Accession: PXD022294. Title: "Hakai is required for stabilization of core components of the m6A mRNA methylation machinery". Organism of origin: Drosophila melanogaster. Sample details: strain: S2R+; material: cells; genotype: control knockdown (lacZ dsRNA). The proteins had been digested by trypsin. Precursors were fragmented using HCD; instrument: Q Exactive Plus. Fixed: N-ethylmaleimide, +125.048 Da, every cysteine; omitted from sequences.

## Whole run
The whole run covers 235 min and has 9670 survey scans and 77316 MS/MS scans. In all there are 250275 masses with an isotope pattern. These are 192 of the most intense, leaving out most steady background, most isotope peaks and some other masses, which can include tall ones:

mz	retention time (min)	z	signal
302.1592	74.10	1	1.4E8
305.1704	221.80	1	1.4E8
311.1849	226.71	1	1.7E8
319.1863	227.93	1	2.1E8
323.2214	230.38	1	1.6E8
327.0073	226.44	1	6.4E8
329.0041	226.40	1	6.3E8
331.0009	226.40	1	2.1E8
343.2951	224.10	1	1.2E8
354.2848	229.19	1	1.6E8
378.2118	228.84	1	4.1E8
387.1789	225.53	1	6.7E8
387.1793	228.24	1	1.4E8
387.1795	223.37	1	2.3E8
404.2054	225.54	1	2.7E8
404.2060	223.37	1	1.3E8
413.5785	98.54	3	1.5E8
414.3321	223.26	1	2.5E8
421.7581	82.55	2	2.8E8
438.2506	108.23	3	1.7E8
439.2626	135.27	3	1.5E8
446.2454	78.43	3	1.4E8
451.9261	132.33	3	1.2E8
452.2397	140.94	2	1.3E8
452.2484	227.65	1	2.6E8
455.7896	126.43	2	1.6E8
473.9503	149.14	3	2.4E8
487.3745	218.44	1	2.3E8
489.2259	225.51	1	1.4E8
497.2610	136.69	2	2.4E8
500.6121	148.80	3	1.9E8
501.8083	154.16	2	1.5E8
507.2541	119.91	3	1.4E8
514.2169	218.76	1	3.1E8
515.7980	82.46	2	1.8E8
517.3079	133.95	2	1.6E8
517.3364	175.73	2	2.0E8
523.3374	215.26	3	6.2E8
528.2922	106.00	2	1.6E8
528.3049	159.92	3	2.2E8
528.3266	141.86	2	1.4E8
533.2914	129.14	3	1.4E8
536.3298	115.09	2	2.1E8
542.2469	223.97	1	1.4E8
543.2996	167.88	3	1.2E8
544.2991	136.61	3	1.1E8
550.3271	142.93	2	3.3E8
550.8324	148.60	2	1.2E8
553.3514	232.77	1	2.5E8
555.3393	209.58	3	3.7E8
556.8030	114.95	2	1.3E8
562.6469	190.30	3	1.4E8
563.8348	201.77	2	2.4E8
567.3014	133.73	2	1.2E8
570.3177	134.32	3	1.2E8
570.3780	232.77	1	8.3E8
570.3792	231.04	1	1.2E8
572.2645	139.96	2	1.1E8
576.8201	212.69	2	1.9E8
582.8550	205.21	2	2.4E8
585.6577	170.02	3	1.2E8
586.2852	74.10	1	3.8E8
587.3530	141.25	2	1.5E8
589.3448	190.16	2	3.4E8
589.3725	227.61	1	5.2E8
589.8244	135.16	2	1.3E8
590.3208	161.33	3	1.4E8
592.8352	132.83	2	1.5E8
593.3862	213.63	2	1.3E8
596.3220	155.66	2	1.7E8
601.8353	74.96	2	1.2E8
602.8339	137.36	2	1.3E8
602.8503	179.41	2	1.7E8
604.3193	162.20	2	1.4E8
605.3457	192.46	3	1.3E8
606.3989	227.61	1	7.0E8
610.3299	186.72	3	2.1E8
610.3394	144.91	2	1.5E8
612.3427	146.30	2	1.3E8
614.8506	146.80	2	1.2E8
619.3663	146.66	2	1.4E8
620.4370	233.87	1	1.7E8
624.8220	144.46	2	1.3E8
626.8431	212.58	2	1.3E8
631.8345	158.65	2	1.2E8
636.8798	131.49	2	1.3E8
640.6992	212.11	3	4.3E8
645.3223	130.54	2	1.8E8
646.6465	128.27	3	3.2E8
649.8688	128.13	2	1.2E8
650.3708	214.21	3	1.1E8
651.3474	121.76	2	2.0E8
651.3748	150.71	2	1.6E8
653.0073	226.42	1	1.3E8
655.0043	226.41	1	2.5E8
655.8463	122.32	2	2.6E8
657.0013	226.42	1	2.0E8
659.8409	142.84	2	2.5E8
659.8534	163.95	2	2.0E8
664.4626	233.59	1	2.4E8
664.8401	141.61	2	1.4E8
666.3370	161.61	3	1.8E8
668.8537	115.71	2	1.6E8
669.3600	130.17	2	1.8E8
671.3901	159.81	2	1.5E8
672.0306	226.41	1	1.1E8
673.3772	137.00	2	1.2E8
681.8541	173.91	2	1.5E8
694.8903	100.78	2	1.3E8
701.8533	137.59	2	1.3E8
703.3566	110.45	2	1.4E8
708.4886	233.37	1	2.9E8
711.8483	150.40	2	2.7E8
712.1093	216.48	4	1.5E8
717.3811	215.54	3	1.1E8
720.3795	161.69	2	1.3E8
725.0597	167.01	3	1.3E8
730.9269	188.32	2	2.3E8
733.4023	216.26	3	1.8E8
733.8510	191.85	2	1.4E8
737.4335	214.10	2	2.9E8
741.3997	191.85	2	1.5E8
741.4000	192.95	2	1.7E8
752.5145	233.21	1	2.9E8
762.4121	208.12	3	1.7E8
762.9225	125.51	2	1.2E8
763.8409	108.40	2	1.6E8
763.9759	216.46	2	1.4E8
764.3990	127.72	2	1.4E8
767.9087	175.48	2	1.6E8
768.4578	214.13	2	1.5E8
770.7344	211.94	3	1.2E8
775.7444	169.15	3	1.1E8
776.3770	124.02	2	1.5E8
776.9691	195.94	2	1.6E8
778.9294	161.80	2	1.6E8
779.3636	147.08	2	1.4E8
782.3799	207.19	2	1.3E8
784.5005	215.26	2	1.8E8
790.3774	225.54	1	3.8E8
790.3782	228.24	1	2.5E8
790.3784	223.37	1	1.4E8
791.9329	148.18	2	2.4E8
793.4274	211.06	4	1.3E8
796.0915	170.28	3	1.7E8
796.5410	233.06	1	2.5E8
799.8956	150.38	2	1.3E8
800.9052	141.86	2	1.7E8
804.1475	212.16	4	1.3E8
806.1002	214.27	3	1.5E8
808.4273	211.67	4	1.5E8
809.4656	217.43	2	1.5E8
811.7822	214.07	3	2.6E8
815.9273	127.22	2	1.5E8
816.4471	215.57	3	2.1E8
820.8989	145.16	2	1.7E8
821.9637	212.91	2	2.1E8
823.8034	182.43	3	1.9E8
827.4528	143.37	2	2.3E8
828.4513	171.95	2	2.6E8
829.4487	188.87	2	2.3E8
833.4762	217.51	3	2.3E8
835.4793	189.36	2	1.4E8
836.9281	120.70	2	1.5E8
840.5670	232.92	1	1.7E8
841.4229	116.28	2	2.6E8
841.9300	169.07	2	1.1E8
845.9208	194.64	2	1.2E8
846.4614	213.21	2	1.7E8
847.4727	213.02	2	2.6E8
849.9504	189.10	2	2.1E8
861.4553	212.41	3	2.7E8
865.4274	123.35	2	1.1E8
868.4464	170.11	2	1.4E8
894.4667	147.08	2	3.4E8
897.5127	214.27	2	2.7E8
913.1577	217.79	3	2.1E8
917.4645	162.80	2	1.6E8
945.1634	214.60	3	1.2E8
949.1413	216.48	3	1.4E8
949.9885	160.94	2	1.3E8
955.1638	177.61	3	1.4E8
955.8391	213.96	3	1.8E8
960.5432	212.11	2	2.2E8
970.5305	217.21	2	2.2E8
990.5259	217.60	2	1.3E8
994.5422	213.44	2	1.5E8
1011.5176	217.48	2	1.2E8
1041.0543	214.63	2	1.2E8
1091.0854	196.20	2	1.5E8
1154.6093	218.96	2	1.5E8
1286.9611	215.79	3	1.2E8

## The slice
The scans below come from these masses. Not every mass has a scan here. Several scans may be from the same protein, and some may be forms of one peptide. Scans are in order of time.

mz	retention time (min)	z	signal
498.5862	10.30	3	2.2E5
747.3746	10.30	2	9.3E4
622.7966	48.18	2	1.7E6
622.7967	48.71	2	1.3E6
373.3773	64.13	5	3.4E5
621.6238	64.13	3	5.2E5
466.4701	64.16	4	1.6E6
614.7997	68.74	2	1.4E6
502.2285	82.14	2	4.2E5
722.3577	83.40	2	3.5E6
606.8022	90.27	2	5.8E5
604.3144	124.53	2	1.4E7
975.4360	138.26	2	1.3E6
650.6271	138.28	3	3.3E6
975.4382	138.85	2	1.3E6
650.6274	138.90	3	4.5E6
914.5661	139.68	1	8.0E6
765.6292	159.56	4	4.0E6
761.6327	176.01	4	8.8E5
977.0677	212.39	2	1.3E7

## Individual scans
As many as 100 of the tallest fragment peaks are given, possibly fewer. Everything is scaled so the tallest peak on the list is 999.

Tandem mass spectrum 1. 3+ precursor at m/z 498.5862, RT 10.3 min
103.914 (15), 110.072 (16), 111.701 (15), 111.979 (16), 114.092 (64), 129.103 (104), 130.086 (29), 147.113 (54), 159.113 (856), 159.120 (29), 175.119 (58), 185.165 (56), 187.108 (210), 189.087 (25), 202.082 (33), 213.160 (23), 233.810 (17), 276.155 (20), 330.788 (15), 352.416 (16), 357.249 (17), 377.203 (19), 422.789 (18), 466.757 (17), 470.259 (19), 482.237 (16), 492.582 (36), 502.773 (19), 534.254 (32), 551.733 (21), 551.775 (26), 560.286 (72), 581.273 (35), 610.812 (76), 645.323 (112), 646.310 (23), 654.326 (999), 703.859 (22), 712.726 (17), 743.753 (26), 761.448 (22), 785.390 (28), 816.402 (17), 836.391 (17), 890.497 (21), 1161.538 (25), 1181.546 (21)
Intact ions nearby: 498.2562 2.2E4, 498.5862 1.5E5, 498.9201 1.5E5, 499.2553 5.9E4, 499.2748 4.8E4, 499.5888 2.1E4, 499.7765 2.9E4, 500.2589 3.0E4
Best hit: SVSTDNEKQKTEK
Chance of being right: 0.99
Source protein: Intermembrane lipid transfer protein Vps13 (Vps13, A1Z713)
Fragment matches: 147.11 = y1+, 276.16 = y2+, 377.20 = y3+, 761.45 = y6+, 890.50 = y7+, 502.77 = y8++, 560.29 = y9++, 610.81 = y10++, 654.33 = y11++, 703.86 = y12++, 187.11 = b2+, 129.10 = y1-H2O+, 130.09 = y1-NH3+, 551.78 = y9-NH3++, 645.32 = y11-H2O++, 159.11 = a2+, 492.58 = parent-H2O+++, 189.09 = int ST

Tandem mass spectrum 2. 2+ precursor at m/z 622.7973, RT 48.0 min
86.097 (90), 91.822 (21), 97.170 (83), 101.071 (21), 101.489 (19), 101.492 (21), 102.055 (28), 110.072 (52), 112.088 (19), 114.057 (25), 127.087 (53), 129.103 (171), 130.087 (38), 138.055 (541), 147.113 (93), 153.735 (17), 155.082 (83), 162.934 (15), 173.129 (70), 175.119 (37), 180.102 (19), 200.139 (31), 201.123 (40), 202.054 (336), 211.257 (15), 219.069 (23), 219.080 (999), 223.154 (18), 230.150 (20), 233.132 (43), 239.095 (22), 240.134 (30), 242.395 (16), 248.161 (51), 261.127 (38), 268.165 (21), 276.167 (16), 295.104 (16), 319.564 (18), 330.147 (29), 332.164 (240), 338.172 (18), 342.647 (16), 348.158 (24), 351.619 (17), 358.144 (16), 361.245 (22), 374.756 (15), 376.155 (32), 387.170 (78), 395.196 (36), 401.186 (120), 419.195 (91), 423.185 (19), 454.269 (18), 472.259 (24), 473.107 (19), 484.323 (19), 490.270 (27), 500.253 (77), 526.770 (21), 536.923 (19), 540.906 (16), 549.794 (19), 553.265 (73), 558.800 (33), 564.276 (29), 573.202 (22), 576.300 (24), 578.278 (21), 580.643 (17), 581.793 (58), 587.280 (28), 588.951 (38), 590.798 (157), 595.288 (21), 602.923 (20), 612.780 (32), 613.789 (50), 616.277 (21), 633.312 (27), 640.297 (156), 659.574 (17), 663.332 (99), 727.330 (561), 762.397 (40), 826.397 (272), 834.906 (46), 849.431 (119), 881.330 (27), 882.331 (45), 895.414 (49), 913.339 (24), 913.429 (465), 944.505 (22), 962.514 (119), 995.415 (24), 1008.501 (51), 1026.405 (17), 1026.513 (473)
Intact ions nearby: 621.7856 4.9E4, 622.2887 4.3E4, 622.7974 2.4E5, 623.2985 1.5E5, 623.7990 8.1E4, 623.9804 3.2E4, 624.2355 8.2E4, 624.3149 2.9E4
Best hit: AM[+15.9949]LSVSSGTM[+15.9949]TK
Chance of being right: 0.99
Source protein: Intermembrane lipid transfer protein Vps13 (Vps13, A1Z713)
Fragment matches: 147.11 = y1+, 248.16 = y2+, 395.20 = y3+, 553.27 = y5+, 640.30 = y6+, 727.33 = y7+, 826.40 = y8+, 913.43 = y9+, 1026.51 = y10+, 587.28 = y11++, 219.08 = b2+, 332.16 = b3+, 419.20 = b4+, 129.10 = y1-H2O+, 130.09 = y1-NH3+, 230.15 = y2-H2O+, 576.30 = y6-CH4SO+, 663.33 = y7-CH4SO+, 762.40 = y8-CH4SO+, 849.43 = y9-CH4SO+, 895.41 = y9-H2O+, 962.51 = y10-CH4SO+, 1008.50 = y10-H2O+, 578.28 = y11-H2O++, 155.08 = b2-CH4SO+, 268.17 = b3-CH4SO+, 401.19 = b4-H2O+, 454.27 = b5-CH4SO+, 500.25 = b5-H2O+, 590.80 = parent-CH4SO++, 613.79 = parent-H2O++, 173.13 = int LS-CO, 201.12 = int LS, 233.13 = int M[+15.9949]L-CO, 261.13 = int M[+15.9949]L, 330.15 = int M[+15.9949]LS-H2O, 348.16 = int M[+15.9949]LS, 86.10 = Imm-L/I

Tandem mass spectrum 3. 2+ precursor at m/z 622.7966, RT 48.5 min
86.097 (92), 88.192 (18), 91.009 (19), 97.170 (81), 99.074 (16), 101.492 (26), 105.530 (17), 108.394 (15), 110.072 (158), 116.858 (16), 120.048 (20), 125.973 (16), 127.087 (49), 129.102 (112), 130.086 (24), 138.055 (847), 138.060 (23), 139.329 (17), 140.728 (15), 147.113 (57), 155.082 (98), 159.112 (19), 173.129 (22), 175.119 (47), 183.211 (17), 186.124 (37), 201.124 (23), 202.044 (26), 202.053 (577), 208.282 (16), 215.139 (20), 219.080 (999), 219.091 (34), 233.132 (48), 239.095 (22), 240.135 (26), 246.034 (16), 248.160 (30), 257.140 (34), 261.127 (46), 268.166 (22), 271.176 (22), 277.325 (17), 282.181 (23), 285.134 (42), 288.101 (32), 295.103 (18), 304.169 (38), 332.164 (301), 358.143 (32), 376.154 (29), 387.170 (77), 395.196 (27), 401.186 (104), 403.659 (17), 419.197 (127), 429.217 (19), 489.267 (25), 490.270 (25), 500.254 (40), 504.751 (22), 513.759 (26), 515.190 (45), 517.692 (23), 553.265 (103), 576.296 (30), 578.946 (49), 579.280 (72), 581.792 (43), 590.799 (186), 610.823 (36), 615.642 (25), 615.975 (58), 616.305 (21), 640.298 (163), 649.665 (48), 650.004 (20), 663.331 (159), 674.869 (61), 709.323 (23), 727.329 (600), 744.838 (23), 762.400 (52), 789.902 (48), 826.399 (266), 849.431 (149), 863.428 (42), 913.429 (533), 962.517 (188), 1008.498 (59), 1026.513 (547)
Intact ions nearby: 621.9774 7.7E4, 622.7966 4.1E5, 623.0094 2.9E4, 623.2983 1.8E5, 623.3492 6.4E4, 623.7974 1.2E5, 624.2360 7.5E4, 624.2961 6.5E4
The same precursor as scan 2. Shared peaks include that scan's y2+, y3+, y5+, y6+, y7+, y8+, y9+ and y10+.
Best hit: AM[+15.9949]LSVSSGTM[+15.9949]TK
Chance of being right: 0.99
Source protein: Intermembrane lipid transfer protein Vps13 (Vps13, A1Z713)
Fragment matches: 147.11 = y1+, 248.16 = y2+, 395.20 = y3+, 553.27 = y5+, 640.30 = y6+, 727.33 = y7+, 826.40 = y8+, 913.43 = y9+, 1026.51 = y10+, 513.76 = y10++, 219.08 = b2+, 332.16 = b3+, 419.20 = b4+, 129.10 = y1-H2O+, 130.09 = y1-NH3+, 489.27 = y5-CH4SO+, 576.30 = y6-CH4SO+, 663.33 = y7-CH4SO+, 709.32 = y7-H2O+, 762.40 = y8-CH4SO+, 849.43 = y9-CH4SO+, 962.52 = y10-CH4SO+, 1008.50 = y10-H2O+, 504.75 = y10-H2O++, 155.08 = b2-CH4SO+, 268.17 = b3-CH4SO+, 401.19 = b4-H2O+, 500.25 = b5-H2O+, 304.17 = a3+, 590.80 = parent-CH4SO++, 173.13 = int LS-CO, 201.12 = int LS, 233.13 = int M[+15.9949]L-CO, 261.13 = int M[+15.9949]L, 86.10 = Imm-L/I

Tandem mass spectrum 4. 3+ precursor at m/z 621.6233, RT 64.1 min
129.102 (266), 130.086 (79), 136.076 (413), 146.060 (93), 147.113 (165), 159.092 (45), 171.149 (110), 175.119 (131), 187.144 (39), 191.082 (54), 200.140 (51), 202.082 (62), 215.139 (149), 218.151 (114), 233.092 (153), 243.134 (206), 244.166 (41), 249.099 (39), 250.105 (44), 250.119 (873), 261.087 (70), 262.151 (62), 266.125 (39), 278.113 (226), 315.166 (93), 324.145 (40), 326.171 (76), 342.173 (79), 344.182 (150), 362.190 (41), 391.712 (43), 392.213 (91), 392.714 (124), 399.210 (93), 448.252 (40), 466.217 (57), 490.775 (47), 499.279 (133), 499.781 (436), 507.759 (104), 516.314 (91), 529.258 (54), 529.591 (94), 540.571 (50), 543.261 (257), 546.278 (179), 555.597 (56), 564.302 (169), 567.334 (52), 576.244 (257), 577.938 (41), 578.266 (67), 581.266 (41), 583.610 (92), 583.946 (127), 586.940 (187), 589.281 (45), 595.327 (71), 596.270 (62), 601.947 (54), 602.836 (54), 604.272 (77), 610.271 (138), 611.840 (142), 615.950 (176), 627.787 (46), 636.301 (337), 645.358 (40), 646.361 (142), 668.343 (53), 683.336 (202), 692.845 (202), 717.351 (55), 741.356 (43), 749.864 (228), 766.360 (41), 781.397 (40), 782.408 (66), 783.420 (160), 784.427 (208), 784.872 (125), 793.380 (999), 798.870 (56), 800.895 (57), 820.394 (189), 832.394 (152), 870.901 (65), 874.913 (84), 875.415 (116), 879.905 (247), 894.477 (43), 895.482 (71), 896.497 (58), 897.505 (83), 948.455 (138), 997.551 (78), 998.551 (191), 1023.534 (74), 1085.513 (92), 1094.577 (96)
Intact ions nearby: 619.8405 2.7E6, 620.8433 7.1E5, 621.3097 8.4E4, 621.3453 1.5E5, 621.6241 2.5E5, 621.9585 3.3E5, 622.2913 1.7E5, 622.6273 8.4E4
Best hit: NYSNLWHQHHFHSR
Chance of being right: 0.99
Source protein: Intermembrane lipid transfer protein Vps13 (Vps13, A1Z713)
Fragment matches: 175.12 = y1+, 262.15 = y2+, 399.21 = y3+, 546.28 = y4+, 683.34 = y5+, 342.17 = y5++, 820.39 = y6+, 948.46 = y7+, 1085.51 = y8+, 543.26 = y8++, 636.30 = y9++, 692.85 = y10++, 749.86 = y11++, 793.38 = y12++, 874.91 = y13++, 583.61 = y13+++, 278.11 = b2+, 529.26 = y4-NH3+, 466.22 = y7-NH3++, 627.79 = y9-NH3++, 741.36 = y11-NH3++, 784.87 = y12-NH3++, 261.09 = b2-NH3+, 250.12 = a2+, 615.95 = parent-NH3+++, 202.08 = int SN, 266.13 = int HQ, 315.17 = int SNL, 324.15 = int WH, 136.08 = Imm-Y, 159.09 = Imm-W, 583.95 = y13+++ M+1, 875.42 = y13++ M+1

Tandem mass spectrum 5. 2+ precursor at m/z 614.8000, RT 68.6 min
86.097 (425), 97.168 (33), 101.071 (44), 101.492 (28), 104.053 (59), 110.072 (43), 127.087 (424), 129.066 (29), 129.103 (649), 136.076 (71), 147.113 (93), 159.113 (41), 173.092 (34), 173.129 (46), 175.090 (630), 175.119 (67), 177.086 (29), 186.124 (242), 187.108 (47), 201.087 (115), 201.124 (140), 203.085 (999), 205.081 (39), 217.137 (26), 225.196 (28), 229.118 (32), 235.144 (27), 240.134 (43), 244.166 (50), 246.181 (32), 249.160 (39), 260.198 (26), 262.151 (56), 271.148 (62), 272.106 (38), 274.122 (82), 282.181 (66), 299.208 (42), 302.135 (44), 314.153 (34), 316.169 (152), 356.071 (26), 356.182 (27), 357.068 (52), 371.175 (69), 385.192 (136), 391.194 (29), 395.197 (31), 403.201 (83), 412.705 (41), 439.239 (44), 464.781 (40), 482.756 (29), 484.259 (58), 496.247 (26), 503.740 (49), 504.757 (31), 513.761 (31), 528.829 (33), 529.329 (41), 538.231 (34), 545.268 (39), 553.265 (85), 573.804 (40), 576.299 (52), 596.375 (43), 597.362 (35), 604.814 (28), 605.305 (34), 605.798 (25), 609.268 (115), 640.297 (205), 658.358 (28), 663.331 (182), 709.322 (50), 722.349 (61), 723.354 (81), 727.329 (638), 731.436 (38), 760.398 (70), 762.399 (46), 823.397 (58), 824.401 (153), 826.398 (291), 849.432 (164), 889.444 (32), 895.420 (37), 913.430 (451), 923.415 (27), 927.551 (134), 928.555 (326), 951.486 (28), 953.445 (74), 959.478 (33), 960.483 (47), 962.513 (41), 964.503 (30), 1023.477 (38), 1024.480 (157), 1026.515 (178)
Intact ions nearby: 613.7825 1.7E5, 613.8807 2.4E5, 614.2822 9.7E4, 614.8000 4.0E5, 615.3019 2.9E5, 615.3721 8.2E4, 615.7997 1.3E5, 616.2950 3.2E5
Against scan 3, the neutral mass is about 15.99 Da lighter. The peaks in common include scan 3's y3+, y5+, y6+, y7+, y8+, y9+, y10+ and y10++. Shifted by that mass: that scan's b2+ to 203.09, b3+ to 316.17, b4+ to 403.20.
Best hit: AMLSVSSGTM[+15.9949]TK
Chance of being right: 0.99
Source protein: Intermembrane lipid transfer protein Vps13 (Vps13, A1Z713)
Fragment matches: 147.11 = y1+, 395.20 = y3+, 496.25 = y4+, 553.27 = y5+, 640.30 = y6+, 727.33 = y7+, 826.40 = y8+, 913.43 = y9+, 1026.52 = y10+, 513.76 = y10++, 203.09 = b2+, 316.17 = b3+, 403.20 = b4+, 129.10 = y1-H2O+, 576.30 = y6-CH4SO+, 663.33 = y7-CH4SO+, 709.32 = y7-H2O+, 762.40 = y8-CH4SO+, 849.43 = y9-CH4SO+, 895.42 = y9-H2O+, 962.51 = y10-CH4SO+, 504.76 = y10-H2O++, 385.19 = b4-H2O+, 484.26 = b5-H2O+, 175.09 = a2+, 605.80 = parent-H2O++, 159.11 = int SV-CO, 173.13 = int LS-CO, 187.11 = int SV, 201.12 = int LS, 86.10 = Imm-L/I, 104.05 = Imm-M
Probably co-isolated: AMAETIAM[+15.9949]ESR (2+), giving 175.12 = y1+, 262.15 = y2+, 274.12 = b3+, 391.19 = y3+, 538.23 = y4+, 609.27 = y5+, 722.35 = y6+, 823.40 = y7+, 1023.48 = y9+

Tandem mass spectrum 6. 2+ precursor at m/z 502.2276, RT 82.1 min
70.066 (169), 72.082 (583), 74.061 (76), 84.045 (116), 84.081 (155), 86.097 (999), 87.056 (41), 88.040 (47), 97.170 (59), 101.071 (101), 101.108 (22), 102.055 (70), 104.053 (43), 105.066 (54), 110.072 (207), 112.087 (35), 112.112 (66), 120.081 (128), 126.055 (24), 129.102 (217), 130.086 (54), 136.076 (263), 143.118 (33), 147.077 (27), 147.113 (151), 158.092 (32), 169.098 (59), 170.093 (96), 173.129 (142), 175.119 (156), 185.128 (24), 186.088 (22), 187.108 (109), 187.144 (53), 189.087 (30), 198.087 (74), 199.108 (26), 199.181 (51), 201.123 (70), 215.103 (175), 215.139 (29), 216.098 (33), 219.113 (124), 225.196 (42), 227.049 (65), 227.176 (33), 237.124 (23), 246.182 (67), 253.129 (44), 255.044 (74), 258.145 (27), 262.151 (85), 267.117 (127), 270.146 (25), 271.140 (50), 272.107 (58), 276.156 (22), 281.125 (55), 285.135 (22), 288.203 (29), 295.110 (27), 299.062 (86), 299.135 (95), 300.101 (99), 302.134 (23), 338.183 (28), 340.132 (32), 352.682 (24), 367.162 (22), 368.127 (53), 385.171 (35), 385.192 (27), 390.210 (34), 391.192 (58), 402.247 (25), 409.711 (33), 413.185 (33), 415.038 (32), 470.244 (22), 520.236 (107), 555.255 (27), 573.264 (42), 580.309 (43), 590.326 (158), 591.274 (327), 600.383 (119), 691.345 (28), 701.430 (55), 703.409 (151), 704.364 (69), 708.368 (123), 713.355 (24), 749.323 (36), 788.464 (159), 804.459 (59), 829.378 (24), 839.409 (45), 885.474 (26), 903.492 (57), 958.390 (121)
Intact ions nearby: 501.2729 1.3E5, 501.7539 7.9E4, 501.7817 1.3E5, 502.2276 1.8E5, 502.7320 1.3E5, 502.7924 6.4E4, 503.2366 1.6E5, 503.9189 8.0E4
Best hit: CAIAEESR
Chance of being right: 0.99
Source protein: Intermembrane lipid transfer protein Vps13 (Vps13, A1Z713)
Fragment matches: 175.12 = y1+, 262.15 = y2+, 391.19 = y3+, 520.24 = y4+, 591.27 = y5+, 704.36 = y6+, 352.68 = y6++, 300.10 = b2+, 413.19 = b3+, 158.09 = y1-NH3+, 573.26 = y5-H2O+, 272.11 = a2+, 385.19 = a3+, 84.05 = Imm-E-H2O, 86.10 = Imm-L/I, 102.06 = Imm-E, 112.09 = Imm-R-NH3
Probably co-isolated: VDSTVVNLR (2+), giving 215.10 = b2+, 288.20 = y2+, 302.13 = b3+, 402.25 = y3+, 600.38 = y5+, 701.43 = y6+, 788.46 = y7+, 903.49 = y8+

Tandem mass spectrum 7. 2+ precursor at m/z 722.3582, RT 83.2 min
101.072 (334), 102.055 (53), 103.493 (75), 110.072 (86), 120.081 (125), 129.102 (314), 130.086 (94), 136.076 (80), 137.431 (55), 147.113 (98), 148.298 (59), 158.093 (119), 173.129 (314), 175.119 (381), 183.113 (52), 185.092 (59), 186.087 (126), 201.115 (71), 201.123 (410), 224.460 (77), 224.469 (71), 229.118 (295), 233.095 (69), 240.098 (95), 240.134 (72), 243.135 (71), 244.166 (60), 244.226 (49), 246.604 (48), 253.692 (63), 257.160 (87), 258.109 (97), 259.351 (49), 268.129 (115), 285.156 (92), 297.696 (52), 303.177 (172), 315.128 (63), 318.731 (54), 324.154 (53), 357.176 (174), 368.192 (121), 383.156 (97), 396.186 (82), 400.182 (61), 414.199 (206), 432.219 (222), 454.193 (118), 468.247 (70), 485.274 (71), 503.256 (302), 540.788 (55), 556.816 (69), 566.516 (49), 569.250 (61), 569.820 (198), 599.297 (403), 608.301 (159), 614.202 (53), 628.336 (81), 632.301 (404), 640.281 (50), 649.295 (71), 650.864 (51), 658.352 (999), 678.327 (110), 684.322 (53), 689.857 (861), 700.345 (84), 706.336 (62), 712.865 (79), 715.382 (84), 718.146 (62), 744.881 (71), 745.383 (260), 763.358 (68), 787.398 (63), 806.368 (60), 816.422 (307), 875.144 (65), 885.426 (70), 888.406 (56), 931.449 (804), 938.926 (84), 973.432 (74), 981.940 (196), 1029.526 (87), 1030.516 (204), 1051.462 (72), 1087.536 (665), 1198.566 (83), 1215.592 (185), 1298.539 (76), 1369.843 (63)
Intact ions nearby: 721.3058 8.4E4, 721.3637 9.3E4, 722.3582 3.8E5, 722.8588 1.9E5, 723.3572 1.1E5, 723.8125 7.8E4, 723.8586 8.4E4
Best hit: VEQGVDALEAEQR
Chance of being right: 0.99
Source protein: Intermembrane lipid transfer protein Vps13 (Vps13, A1Z713)
Fragment matches: 175.12 = y1+, 303.18 = y2+, 432.22 = y3+, 503.26 = y4+, 632.30 = y5+, 745.38 = y6+, 816.42 = y7+, 931.45 = y8+, 1030.52 = y9+, 1087.54 = y10+, 1215.59 = y11+, 608.30 = y11++, 229.12 = b2+, 357.18 = b3+, 414.20 = b4+, 158.09 = y1-NH3+, 1198.57 = y11-NH3+, 599.30 = y11-H2O++, 396.19 = b4-H2O+, 201.12 = a2+, 186.09 = int QG, 240.10 = int EQ-H2O, 243.14 = int LE, 258.11 = int EQ, 285.16 = int QGV, 315.13 = int EQG, 400.18 = int QGVD, 101.07 = Imm-Q, 102.06 = Imm-E

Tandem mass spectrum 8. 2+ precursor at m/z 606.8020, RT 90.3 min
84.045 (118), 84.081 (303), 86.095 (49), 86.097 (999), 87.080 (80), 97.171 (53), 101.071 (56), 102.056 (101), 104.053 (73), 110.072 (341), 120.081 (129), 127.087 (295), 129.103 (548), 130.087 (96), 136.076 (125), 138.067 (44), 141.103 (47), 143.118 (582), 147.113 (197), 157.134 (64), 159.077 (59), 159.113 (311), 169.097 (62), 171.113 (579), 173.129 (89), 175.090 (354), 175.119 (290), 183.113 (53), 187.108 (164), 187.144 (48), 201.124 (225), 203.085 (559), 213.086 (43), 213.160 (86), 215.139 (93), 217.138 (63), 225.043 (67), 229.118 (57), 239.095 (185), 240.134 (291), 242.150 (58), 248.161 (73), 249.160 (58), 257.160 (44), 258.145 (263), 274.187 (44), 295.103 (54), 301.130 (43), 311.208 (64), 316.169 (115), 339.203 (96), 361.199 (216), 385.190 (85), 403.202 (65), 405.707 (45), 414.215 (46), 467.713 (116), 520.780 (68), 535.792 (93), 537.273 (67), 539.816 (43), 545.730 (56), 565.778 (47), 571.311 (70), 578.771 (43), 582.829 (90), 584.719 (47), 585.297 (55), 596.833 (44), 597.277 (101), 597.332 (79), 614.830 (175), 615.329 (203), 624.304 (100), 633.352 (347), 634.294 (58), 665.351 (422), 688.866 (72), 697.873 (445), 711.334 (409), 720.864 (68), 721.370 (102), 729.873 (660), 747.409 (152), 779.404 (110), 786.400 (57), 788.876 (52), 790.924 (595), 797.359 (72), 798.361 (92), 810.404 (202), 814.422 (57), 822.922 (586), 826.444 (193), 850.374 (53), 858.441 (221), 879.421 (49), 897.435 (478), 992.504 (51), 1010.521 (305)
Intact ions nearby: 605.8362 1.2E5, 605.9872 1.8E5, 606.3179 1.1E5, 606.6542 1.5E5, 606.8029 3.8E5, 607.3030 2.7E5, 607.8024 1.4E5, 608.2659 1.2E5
Relative to scan 5, the neutral mass is about 16.00 Da lighter. The peaks in common include that scan's b2+, b3+, b4+ and y1+. Moved by the same mass: scan 5's y5+ to 537.27, y6+ to 624.30, y7+ to 711.33, y8+ to 810.40, y9+ to 897.44.
Best hit: AMLSVSSGTMTK
Chance of being right: 0.99
Source protein: Intermembrane lipid transfer protein Vps13 (Vps13, A1Z713)
Fragment matches: 147.11 = y1+, 248.16 = y2+, 537.27 = y5+, 624.30 = y6+, 711.33 = y7+, 810.40 = y8+, 405.71 = y8++, 897.44 = y9+, 1010.52 = y10+, 203.09 = b2+, 316.17 = b3+, 403.20 = b4+, 129.10 = y1-H2O+, 130.09 = y1-NH3+, 879.42 = y9-H2O+, 992.50 = y10-H2O+, 385.19 = b4-H2O+, 175.09 = a2+, 84.08 = Imm-K-NH3, 86.10 = Imm-L/I, 104.05 = Imm-M

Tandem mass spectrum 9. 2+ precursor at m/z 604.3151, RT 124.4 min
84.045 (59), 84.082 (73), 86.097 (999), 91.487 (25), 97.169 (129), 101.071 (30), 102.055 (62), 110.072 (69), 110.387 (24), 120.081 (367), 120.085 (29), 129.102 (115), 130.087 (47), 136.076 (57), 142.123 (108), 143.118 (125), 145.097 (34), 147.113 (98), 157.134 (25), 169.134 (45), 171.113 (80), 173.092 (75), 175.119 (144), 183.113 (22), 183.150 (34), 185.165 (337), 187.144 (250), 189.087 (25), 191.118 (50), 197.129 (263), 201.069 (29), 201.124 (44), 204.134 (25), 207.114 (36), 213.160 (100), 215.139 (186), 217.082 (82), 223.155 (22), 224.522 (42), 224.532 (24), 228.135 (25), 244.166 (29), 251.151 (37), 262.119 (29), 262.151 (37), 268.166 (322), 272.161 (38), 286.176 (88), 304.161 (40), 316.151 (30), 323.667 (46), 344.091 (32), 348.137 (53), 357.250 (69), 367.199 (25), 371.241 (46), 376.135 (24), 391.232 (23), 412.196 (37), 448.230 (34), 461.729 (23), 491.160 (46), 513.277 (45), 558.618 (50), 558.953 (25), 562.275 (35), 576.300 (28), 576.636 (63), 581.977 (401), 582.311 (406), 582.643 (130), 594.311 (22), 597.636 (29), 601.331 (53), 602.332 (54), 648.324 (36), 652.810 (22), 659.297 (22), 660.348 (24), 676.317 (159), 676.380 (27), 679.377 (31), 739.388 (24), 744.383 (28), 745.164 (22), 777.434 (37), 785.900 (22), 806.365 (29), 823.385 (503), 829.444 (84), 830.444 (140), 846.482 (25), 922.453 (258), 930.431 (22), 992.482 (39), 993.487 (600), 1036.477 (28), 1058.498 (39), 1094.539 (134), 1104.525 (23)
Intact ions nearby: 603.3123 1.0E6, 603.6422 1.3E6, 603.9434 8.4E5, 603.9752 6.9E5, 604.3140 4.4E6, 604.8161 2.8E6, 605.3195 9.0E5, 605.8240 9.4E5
Best hit: ITAVFNNWSR
Chance of being right: 0.99
Source protein: Intermembrane lipid transfer protein Vps13 (Vps13, A1Z713)
Fragment matches: 175.12 = y1+, 262.15 = y2+, 448.23 = y3+, 562.28 = y4+, 676.32 = y5+, 823.39 = y6+, 412.20 = y6++, 922.45 = y7+, 461.73 = y7++, 993.49 = y8+, 1094.54 = y9+, 215.14 = b2+, 286.18 = b3+, 806.37 = y6-NH3+, 197.13 = b2-H2O+, 268.17 = b3-H2O+, 187.14 = a2+, 143.12 = int AV-CO, 145.10 = int TA-CO, 171.11 = int AV, 173.09 = int TA, 262.12 = int FN, 272.16 = int TAV, 86.10 = Imm-L/I, 120.08 = Imm-F

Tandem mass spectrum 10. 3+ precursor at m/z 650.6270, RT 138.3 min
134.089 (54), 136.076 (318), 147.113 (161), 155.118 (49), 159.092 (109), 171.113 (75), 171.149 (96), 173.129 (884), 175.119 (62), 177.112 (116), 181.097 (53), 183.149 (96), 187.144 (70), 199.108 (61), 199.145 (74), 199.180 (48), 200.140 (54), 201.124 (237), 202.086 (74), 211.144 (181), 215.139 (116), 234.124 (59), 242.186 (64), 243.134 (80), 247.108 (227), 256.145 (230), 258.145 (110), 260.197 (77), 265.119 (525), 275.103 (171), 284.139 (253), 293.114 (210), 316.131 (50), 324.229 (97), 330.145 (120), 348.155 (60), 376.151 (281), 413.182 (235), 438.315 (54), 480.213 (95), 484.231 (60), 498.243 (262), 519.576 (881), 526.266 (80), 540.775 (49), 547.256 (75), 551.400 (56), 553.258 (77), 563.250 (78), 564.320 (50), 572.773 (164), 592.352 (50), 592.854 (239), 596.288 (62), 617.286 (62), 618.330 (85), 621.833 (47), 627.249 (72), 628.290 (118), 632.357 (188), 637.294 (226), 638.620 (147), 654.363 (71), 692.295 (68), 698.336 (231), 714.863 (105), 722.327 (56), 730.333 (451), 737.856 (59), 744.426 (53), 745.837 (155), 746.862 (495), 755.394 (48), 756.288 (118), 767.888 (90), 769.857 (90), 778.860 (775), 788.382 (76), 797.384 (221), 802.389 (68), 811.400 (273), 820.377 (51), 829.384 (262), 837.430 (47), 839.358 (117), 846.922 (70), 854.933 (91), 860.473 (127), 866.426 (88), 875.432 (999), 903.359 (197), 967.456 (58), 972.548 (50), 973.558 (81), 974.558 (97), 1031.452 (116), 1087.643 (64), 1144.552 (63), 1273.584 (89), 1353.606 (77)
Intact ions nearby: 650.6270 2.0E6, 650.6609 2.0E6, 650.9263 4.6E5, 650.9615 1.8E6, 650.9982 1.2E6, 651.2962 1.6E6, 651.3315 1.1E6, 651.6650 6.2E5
Best hit: EYTPWELKFEM[+15.9949]GM[+15.9949]EK
Chance of being right: 0.99
Source protein: Intermembrane lipid transfer protein Vps13 (Vps13, A1Z713)
Fragment matches: 147.11 = y1+, 480.21 = y4+, 627.25 = y5+, 756.29 = y6+, 903.36 = y7+, 1031.45 = y8+, 572.77 = y9++, 1273.58 = y10+, 637.29 = y10++, 730.33 = y11++, 778.86 = y12++, 519.58 = y12+++, 829.38 = y13++, 553.26 = y13+++, 293.11 = b2+, 258.15 = y2-H2O+, 563.25 = y5-CH4SO+, 692.30 = y6-CH4SO+, 839.36 = y7-CH4SO+, 967.46 = y8-CH4SO+, 540.78 = y9-CH4SO++, 628.29 = y10-H2O++, 698.34 = y11-CH4SO++, 746.86 = y12-CH4SO++, 769.86 = y12-H2O++, 797.38 = y13-CH4SO++, 820.38 = y13-H2O++, 275.10 = b2-H2O+, 376.15 = b3-H2O+, 265.12 = a2+, 413.18 = int PWE, 526.27 = int PWEL, 654.36 = int PWELK, 136.08 = Imm-Y, 159.09 = Imm-W

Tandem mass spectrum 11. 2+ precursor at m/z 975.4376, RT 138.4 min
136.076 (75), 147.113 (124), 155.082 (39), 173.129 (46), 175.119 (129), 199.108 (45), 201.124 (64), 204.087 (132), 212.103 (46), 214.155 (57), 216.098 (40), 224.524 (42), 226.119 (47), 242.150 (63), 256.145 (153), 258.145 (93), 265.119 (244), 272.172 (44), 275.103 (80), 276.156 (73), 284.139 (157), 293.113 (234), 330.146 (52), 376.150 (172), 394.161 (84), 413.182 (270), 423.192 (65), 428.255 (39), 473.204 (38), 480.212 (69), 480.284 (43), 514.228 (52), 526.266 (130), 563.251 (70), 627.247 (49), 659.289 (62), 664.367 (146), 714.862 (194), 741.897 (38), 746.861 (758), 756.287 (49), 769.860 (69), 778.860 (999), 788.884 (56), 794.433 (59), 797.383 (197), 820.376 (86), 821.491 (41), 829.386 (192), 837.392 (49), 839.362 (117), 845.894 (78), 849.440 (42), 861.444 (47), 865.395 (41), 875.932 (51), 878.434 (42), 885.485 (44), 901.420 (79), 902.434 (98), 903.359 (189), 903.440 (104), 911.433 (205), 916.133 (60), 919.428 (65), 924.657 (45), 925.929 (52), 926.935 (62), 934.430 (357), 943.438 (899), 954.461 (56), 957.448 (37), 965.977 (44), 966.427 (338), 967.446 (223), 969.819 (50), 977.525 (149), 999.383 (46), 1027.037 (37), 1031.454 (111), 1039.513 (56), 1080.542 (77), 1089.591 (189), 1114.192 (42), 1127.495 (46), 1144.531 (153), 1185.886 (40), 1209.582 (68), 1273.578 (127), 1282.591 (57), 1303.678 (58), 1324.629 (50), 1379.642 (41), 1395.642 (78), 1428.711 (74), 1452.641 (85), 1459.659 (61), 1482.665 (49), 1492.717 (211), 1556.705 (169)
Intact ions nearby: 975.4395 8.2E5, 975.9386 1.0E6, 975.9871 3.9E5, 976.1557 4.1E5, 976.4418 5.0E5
Same neutral mass as scan 10, in a different charge state and at about the same time. Shared peaks include scan 10's y4+, y5+, y6+, y7+, y8+, y10+, y12++ and y13++.
Best hit: EYTPWELKFEM[+15.9949]GM[+15.9949]EK
Chance of being right: 0.99
Source protein: Intermembrane lipid transfer protein Vps13 (Vps13, A1Z713)
Fragment matches: 147.11 = y1+, 276.16 = y2+, 423.19 = y3+, 480.21 = y4+, 627.25 = y5+, 756.29 = y6+, 903.36 = y7+, 1031.45 = y8+, 1144.53 = y9+, 1273.58 = y10+, 1459.66 = y11+, 1556.71 = y12+, 778.86 = y12++, 829.39 = y13++, 293.11 = b2+, 394.16 = b3+, 919.43 = b7+, 258.15 = y2-H2O+, 563.25 = y5-CH4SO+, 839.36 = y7-CH4SO+, 1080.54 = y9-CH4SO+, 1209.58 = y10-CH4SO+, 1492.72 = y12-CH4SO+, 746.86 = y12-CH4SO++, 769.86 = y12-H2O++, 797.38 = y13-CH4SO++, 820.38 = y13-H2O++, 275.10 = b2-H2O+, 376.15 = b3-H2O+, 473.20 = b4-H2O+, 659.29 = b5-H2O+, 1452.64 = b11-H2O+, 265.12 = a2+, 943.44 = parent-CH4SO++, 966.43 = parent-H2O++, 413.18 = int PWE, 514.23 = int TPWE, 526.27 = int PWEL, 136.08 = Imm-Y

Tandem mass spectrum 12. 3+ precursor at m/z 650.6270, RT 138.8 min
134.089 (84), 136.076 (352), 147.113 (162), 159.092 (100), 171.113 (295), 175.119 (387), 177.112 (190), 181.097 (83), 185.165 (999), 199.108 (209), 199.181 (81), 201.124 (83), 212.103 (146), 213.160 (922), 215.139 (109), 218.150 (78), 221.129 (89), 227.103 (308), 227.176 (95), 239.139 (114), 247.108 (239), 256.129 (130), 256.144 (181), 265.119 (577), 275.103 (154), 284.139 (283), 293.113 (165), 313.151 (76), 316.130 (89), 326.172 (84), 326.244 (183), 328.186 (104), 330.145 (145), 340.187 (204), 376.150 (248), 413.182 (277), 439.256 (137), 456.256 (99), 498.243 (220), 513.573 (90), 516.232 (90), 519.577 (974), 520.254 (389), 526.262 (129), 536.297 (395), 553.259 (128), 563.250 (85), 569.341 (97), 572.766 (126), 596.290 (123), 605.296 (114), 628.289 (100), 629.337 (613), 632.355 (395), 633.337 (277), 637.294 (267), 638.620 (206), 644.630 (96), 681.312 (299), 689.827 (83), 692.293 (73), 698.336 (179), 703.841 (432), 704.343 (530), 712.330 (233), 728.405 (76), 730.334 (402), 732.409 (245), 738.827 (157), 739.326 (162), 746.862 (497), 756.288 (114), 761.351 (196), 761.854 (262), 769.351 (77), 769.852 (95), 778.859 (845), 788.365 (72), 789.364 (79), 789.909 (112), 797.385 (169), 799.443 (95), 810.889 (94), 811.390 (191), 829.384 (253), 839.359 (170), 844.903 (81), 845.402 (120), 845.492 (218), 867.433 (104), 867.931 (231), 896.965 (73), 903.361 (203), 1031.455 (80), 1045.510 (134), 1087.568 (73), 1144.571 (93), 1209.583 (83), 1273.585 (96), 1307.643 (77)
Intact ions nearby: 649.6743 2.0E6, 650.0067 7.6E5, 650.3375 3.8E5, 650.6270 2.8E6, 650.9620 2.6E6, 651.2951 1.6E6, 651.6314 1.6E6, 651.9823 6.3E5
Same precursor as scan 10. The peaks in common include that scan's y8+, y10+, y10++, y11++, y12++, y12+++, y13++ and y13+++.
Best hit: EYTPWELKFEM[+15.9949]GM[+15.9949]EK
Chance of being right: 0.99
Source protein: Intermembrane lipid transfer protein Vps13 (Vps13, A1Z713)
Fragment matches: 147.11 = y1+, 756.29 = y6+, 903.36 = y7+, 1031.46 = y8+, 516.23 = y8++, 1273.59 = y10+, 637.29 = y10++, 730.33 = y11++, 778.86 = y12++, 519.58 = y12+++, 829.38 = y13++, 553.26 = y13+++, 293.11 = b2+, 563.25 = y5-CH4SO+, 692.29 = y6-CH4SO+, 839.36 = y7-CH4SO+, 1209.58 = y10-CH4SO+, 605.30 = y10-CH4SO++, 628.29 = y10-H2O++, 698.34 = y11-CH4SO++, 746.86 = y12-CH4SO++, 769.85 = y12-H2O++, 797.39 = y13-CH4SO++, 275.10 = b2-H2O+, 376.15 = b3-H2O+, 265.12 = a2+, 644.63 = parent-H2O+++, 413.18 = int PWE, 526.26 = int PWEL, 136.08 = Imm-Y, 159.09 = Imm-W

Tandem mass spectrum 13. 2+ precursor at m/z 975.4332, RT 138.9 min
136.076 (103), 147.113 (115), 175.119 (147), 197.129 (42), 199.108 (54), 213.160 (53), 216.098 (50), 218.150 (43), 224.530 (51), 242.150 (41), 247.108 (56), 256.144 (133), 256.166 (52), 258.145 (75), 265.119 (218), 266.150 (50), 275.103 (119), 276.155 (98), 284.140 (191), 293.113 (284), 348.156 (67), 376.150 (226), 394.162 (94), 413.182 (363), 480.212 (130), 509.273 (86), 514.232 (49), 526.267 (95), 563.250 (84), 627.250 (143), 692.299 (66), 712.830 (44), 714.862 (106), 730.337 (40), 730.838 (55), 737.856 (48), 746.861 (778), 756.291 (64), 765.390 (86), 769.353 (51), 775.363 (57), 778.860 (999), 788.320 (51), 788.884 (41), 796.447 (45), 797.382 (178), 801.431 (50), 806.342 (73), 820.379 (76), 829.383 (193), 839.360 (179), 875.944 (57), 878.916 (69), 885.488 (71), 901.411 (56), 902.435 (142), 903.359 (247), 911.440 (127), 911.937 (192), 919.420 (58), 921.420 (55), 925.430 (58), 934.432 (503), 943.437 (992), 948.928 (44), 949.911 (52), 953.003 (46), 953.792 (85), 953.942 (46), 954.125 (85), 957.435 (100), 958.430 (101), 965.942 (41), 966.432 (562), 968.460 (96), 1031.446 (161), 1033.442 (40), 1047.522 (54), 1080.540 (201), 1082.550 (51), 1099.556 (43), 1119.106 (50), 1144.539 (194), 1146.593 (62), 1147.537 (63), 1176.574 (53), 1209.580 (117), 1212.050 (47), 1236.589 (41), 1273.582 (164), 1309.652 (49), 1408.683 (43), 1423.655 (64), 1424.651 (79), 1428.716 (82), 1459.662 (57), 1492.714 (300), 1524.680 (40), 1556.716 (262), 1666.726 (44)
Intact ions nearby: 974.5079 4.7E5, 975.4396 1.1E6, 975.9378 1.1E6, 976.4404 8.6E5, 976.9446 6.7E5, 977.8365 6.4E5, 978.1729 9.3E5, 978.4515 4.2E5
Same neutral mass as scan 10, in a different charge state. The peaks in common include that scan's y5+, y6+, y7+, y8+, y10+, y11++, y12++ and y13++.
Best hit: EYTPWELKFEM[+15.9949]GM[+15.9949]EK
Chance of being right: 0.99
Source protein: Intermembrane lipid transfer protein Vps13 (Vps13, A1Z713)
Fragment matches: 147.11 = y1+, 276.16 = y2+, 480.21 = y4+, 627.25 = y5+, 756.29 = y6+, 903.36 = y7+, 1031.45 = y8+, 1144.54 = y9+, 1273.58 = y10+, 1459.66 = y11+, 730.34 = y11++, 1556.72 = y12+, 778.86 = y12++, 829.38 = y13++, 293.11 = b2+, 394.16 = b3+, 806.34 = b6+, 919.42 = b7+, 1047.52 = b8+, 258.15 = y2-H2O+, 563.25 = y5-CH4SO+, 839.36 = y7-CH4SO+, 1080.54 = y9-CH4SO+, 1209.58 = y10-CH4SO+, 1492.71 = y12-CH4SO+, 746.86 = y12-CH4SO++, 797.38 = y13-CH4SO++, 820.38 = y13-H2O++, 275.10 = b2-H2O+, 376.15 = b3-H2O+, 788.32 = b6-H2O+, 901.41 = b7-H2O+, 1176.57 = b9-H2O+, 265.12 = a2+, 943.44 = parent-CH4SO++, 966.43 = parent-H2O++, 413.18 = int PWE, 514.23 = int TPWE, 526.27 = int PWEL, 801.43 = int PWELKF, 136.08 = Imm-Y, 730.84 = y11++ M+1

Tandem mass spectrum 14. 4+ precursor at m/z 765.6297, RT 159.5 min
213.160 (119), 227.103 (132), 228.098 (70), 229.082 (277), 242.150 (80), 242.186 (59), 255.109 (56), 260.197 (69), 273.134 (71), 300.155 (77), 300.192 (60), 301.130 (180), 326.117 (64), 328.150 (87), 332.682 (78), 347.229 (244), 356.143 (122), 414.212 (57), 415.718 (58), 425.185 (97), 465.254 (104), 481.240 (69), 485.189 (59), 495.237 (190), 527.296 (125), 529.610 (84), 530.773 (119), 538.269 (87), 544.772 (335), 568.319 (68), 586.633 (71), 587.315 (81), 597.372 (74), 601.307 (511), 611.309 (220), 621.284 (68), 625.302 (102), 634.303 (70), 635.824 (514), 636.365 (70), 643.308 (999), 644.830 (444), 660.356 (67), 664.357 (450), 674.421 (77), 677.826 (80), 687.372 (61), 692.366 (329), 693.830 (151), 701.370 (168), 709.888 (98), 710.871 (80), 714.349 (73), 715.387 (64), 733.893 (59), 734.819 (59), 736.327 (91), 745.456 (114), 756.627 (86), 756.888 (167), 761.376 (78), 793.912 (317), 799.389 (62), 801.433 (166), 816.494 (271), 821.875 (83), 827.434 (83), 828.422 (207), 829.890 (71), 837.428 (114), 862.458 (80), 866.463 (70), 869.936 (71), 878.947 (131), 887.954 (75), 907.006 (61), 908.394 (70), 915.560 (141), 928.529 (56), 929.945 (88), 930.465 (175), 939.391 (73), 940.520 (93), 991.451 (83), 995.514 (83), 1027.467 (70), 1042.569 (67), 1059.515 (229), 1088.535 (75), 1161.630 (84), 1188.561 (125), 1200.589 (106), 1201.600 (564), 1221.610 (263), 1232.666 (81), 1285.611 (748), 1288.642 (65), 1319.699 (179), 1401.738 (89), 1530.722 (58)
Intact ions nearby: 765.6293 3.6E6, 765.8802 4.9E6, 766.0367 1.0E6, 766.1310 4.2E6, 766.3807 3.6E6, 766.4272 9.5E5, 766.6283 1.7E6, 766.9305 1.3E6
Best hit: HYILHPCVISLQGSTPEEEGM[+15.9949]HISLK
Chance of being right: 0.99
Source protein: Intermembrane lipid transfer protein Vps13 (Vps13, A1Z713)
Fragment matches: 260.20 = y2+, 347.23 = y3+, 597.37 = y5+, 801.43 = y7+, 930.47 = y8+, 1059.52 = y9+, 1188.56 = y10+, 1285.61 = y11+, 643.31 = y11++, 693.83 = y12++, 1530.72 = y14+, 829.89 = y15++, 929.95 = y17++, 799.39 = y21+++, 301.13 = b2+, 414.21 = b3+, 527.30 = b4+, 664.36 = b5+, 332.68 = b5++, 495.24 = b7++, 1088.54 = b8+, 544.77 = b8++, 601.31 = b9++, 1288.64 = b10+, 644.83 = b10++, 1401.74 = b11+, 701.37 = b11++, 793.91 = b13++, 529.61 = b13+++, 837.43 = b14++, 887.95 = b15++, 242.19 = y2-H2O+, 995.51 = y9-CH4SO+, 1221.61 = y11-CH4SO+, 611.31 = y11-CH4SO++, 634.30 = y11-H2O++, 635.82 = b10-H2O++, 692.37 = b11-H2O++, 756.89 = b12-NH3++, 828.42 = b14-H2O++, 878.95 = b15-H2O++, 273.13 = a2+, 636.37 = a5+, 761.38 = parent-NH3++++, 213.16 = int VI, 227.10 = int PE, 242.15 = int LQ, 300.19 = int VIS, 326.12 = int PC, 328.15 = int TPE, 356.14 = int PEE, 425.19 = int PCV, 485.19 = int PEEE, 538.27 = int PCVI, 625.30 = int PCVIS

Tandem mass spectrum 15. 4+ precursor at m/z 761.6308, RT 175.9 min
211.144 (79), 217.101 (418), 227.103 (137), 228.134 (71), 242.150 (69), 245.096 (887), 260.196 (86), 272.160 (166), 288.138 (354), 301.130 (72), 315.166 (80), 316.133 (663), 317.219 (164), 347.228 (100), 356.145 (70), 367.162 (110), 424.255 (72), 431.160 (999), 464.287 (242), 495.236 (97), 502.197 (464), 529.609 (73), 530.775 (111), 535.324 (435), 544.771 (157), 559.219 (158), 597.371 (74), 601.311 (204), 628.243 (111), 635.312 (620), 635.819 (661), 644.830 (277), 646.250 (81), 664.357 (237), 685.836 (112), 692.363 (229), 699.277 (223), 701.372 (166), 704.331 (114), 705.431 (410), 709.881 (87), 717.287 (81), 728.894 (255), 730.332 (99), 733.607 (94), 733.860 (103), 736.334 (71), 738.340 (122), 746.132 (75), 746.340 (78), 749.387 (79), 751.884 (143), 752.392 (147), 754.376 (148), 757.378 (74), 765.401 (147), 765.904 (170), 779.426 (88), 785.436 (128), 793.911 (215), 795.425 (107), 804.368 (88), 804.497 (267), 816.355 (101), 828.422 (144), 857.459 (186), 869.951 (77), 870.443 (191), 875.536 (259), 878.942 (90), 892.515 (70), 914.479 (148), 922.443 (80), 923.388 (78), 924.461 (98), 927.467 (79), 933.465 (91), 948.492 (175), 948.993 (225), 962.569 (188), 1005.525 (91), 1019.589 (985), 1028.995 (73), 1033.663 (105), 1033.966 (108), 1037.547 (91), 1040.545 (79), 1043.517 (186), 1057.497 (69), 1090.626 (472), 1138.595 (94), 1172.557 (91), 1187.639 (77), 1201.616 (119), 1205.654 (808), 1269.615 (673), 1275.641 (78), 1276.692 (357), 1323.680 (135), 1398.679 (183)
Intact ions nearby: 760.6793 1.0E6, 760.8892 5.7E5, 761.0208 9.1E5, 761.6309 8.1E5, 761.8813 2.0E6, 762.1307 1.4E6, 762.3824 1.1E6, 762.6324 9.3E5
Compared with scan 14, the neutral mass is about 16.00 Da lighter. Recurring here: scan 14's b9++, b10++, b11++, b13++, b13+++, y2+, y3+ and y5+. Shifted by that mass: scan 14's y7+ to 785.44, y8+ to 914.48, y9+ to 1043.52, y10+ to 1172.56, y11+ to 1269.62.
Best hit: HYILHPCVISLQGSTPEEEGMHISLK
Chance of being right: 0.99
Source protein: Intermembrane lipid transfer protein Vps13 (Vps13, A1Z713)
Fragment matches: 260.20 = y2+, 347.23 = y3+, 597.37 = y5+, 785.44 = y7+, 914.48 = y8+, 1043.52 = y9+, 1172.56 = y10+, 1269.62 = y11+, 635.31 = y11++, 685.84 = y12++, 301.13 = b2+, 664.36 = b5+, 495.24 = b7++, 544.77 = b8++, 1201.62 = b9+, 601.31 = b9++, 644.83 = b10++, 701.37 = b11++, 765.40 = b12++, 793.91 = b13++, 529.61 = b13+++, 635.82 = b10-H2O++, 692.36 = b11-H2O++, 828.42 = b14-H2O++, 878.94 = b15-H2O++, 927.47 = b16-H2O++, 757.38 = parent-NH3++++, 356.15 = int PEE, 765.90 = b12++ M+1
Probably co-isolated: TVNATLETFLAESK (2+), giving 315.17 = b3+, 795.43 = y7+, 1037.55 = y9+, 1138.60 = y10+, 1323.68 = y12+

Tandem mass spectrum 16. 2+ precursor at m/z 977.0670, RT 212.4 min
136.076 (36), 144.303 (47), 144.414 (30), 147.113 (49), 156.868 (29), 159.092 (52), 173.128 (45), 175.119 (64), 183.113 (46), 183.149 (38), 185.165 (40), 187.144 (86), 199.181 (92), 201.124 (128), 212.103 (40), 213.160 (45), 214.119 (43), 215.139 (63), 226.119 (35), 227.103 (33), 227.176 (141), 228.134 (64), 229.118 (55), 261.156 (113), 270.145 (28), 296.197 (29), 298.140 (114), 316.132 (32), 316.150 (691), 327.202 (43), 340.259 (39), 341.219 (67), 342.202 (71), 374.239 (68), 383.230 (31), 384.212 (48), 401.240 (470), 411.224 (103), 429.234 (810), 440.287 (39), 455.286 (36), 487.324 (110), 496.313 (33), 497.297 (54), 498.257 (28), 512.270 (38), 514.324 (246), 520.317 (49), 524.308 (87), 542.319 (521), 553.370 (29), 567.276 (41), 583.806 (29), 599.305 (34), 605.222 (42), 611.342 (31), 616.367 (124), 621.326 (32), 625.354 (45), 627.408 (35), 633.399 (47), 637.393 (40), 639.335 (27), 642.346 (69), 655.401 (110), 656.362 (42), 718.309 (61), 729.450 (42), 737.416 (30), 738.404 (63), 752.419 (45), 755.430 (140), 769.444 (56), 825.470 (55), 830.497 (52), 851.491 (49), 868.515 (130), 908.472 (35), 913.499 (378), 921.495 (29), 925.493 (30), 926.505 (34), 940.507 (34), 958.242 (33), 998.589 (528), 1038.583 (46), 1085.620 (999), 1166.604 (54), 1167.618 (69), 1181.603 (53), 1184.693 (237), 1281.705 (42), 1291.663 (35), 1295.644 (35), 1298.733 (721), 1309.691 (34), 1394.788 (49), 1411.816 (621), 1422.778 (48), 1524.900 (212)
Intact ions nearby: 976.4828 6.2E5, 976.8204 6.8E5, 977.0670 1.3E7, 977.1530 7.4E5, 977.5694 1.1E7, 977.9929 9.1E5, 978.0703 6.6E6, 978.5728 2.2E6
Best hit: LSDIIINVSPATIELLNK
Chance of being right: 0.99
Source protein: Intermembrane lipid transfer protein Vps13 (Vps13, A1Z713)
Fragment matches: 147.11 = y1+, 261.16 = y2+, 374.24 = y3+, 487.32 = y4+, 616.37 = y5+, 729.45 = y6+, 830.50 = y7+, 998.59 = y9+, 1085.62 = y10+, 1184.69 = y11+, 1298.73 = y12+, 1411.82 = y13+, 1524.90 = y14+, 201.12 = b2+, 316.15 = b3+, 429.23 = b4+, 542.32 = b5+, 655.40 = b6+, 769.44 = b7+, 868.52 = b8+, 1281.71 = y12-NH3+, 1394.79 = y13-NH3+, 183.11 = b2-H2O+, 298.14 = b3-H2O+, 411.22 = b4-H2O+, 524.31 = b5-H2O+, 637.39 = b6-H2O+, 752.42 = b7-NH3+, 851.49 = b8-NH3+, 173.13 = a2+, 401.24 = a4+, 514.32 = a5+, 627.41 = a6+, 187.14 = int TI-CO, 199.18 = int II-CO, 214.12 = int NV, 215.14 = int TI, 227.18 = int II, 228.13 = int IN, 229.12 = int DI, 270.15 = int PAT, 327.20 = int INV, 340.26 = int III, 341.22 = int IIN, 342.20 = int DII, 383.23 = int PATI, 440.29 = int IINV, 455.29 = int DIII, 512.27 = int PATIE, 625.35 = int PATIEL

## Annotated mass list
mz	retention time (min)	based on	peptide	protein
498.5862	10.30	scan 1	SVSTDNEKQKTEK	Vps13
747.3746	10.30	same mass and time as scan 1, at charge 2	SVSTDNEKQKTEK	Vps13
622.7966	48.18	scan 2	AM[+15.9949]LSVSSGTM[+15.9949]TK	Vps13
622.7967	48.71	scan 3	AM[+15.9949]LSVSSGTM[+15.9949]TK	Vps13
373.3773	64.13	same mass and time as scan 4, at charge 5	NYSNLWHQHHFHSR	Vps13
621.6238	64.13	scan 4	NYSNLWHQHHFHSR	Vps13
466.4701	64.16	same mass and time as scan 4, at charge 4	NYSNLWHQHHFHSR	Vps13
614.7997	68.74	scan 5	AMLSVSSGTM[+15.9949]TK	Vps13
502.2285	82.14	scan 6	CAIAEESR	Vps13
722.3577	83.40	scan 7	VEQGVDALEAEQR	Vps13
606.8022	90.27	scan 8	AMLSVSSGTMTK	Vps13
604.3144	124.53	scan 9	ITAVFNNWSR	Vps13
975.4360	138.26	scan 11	EYTPWELKFEM[+15.9949]GM[+15.9949]EK	Vps13
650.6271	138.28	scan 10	EYTPWELKFEM[+15.9949]GM[+15.9949]EK	Vps13
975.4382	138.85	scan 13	EYTPWELKFEM[+15.9949]GM[+15.9949]EK	Vps13
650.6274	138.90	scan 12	EYTPWELKFEM[+15.9949]GM[+15.9949]EK	Vps13
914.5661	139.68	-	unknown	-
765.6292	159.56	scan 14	HYILHPCVISLQGSTPEEEGM[+15.9949]HISLK	Vps13
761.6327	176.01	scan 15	HYILHPCVISLQGSTPEEEGMHISLK	Vps13
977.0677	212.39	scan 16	LSDIIINVSPATIELLNK	Vps13

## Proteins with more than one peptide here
- Scans 1, 2, 3, 4, 5, 6, 7, 8, 9, 10, 11, 12, 13, 14, 15 and 16: 9 peptides of Intermembrane lipid transfer protein Vps13 (Vps13, A1Z713). These scans cover residues 1695-1772, 1779-1804, 1834-1843 and 1882-1896 of its 3321 residues.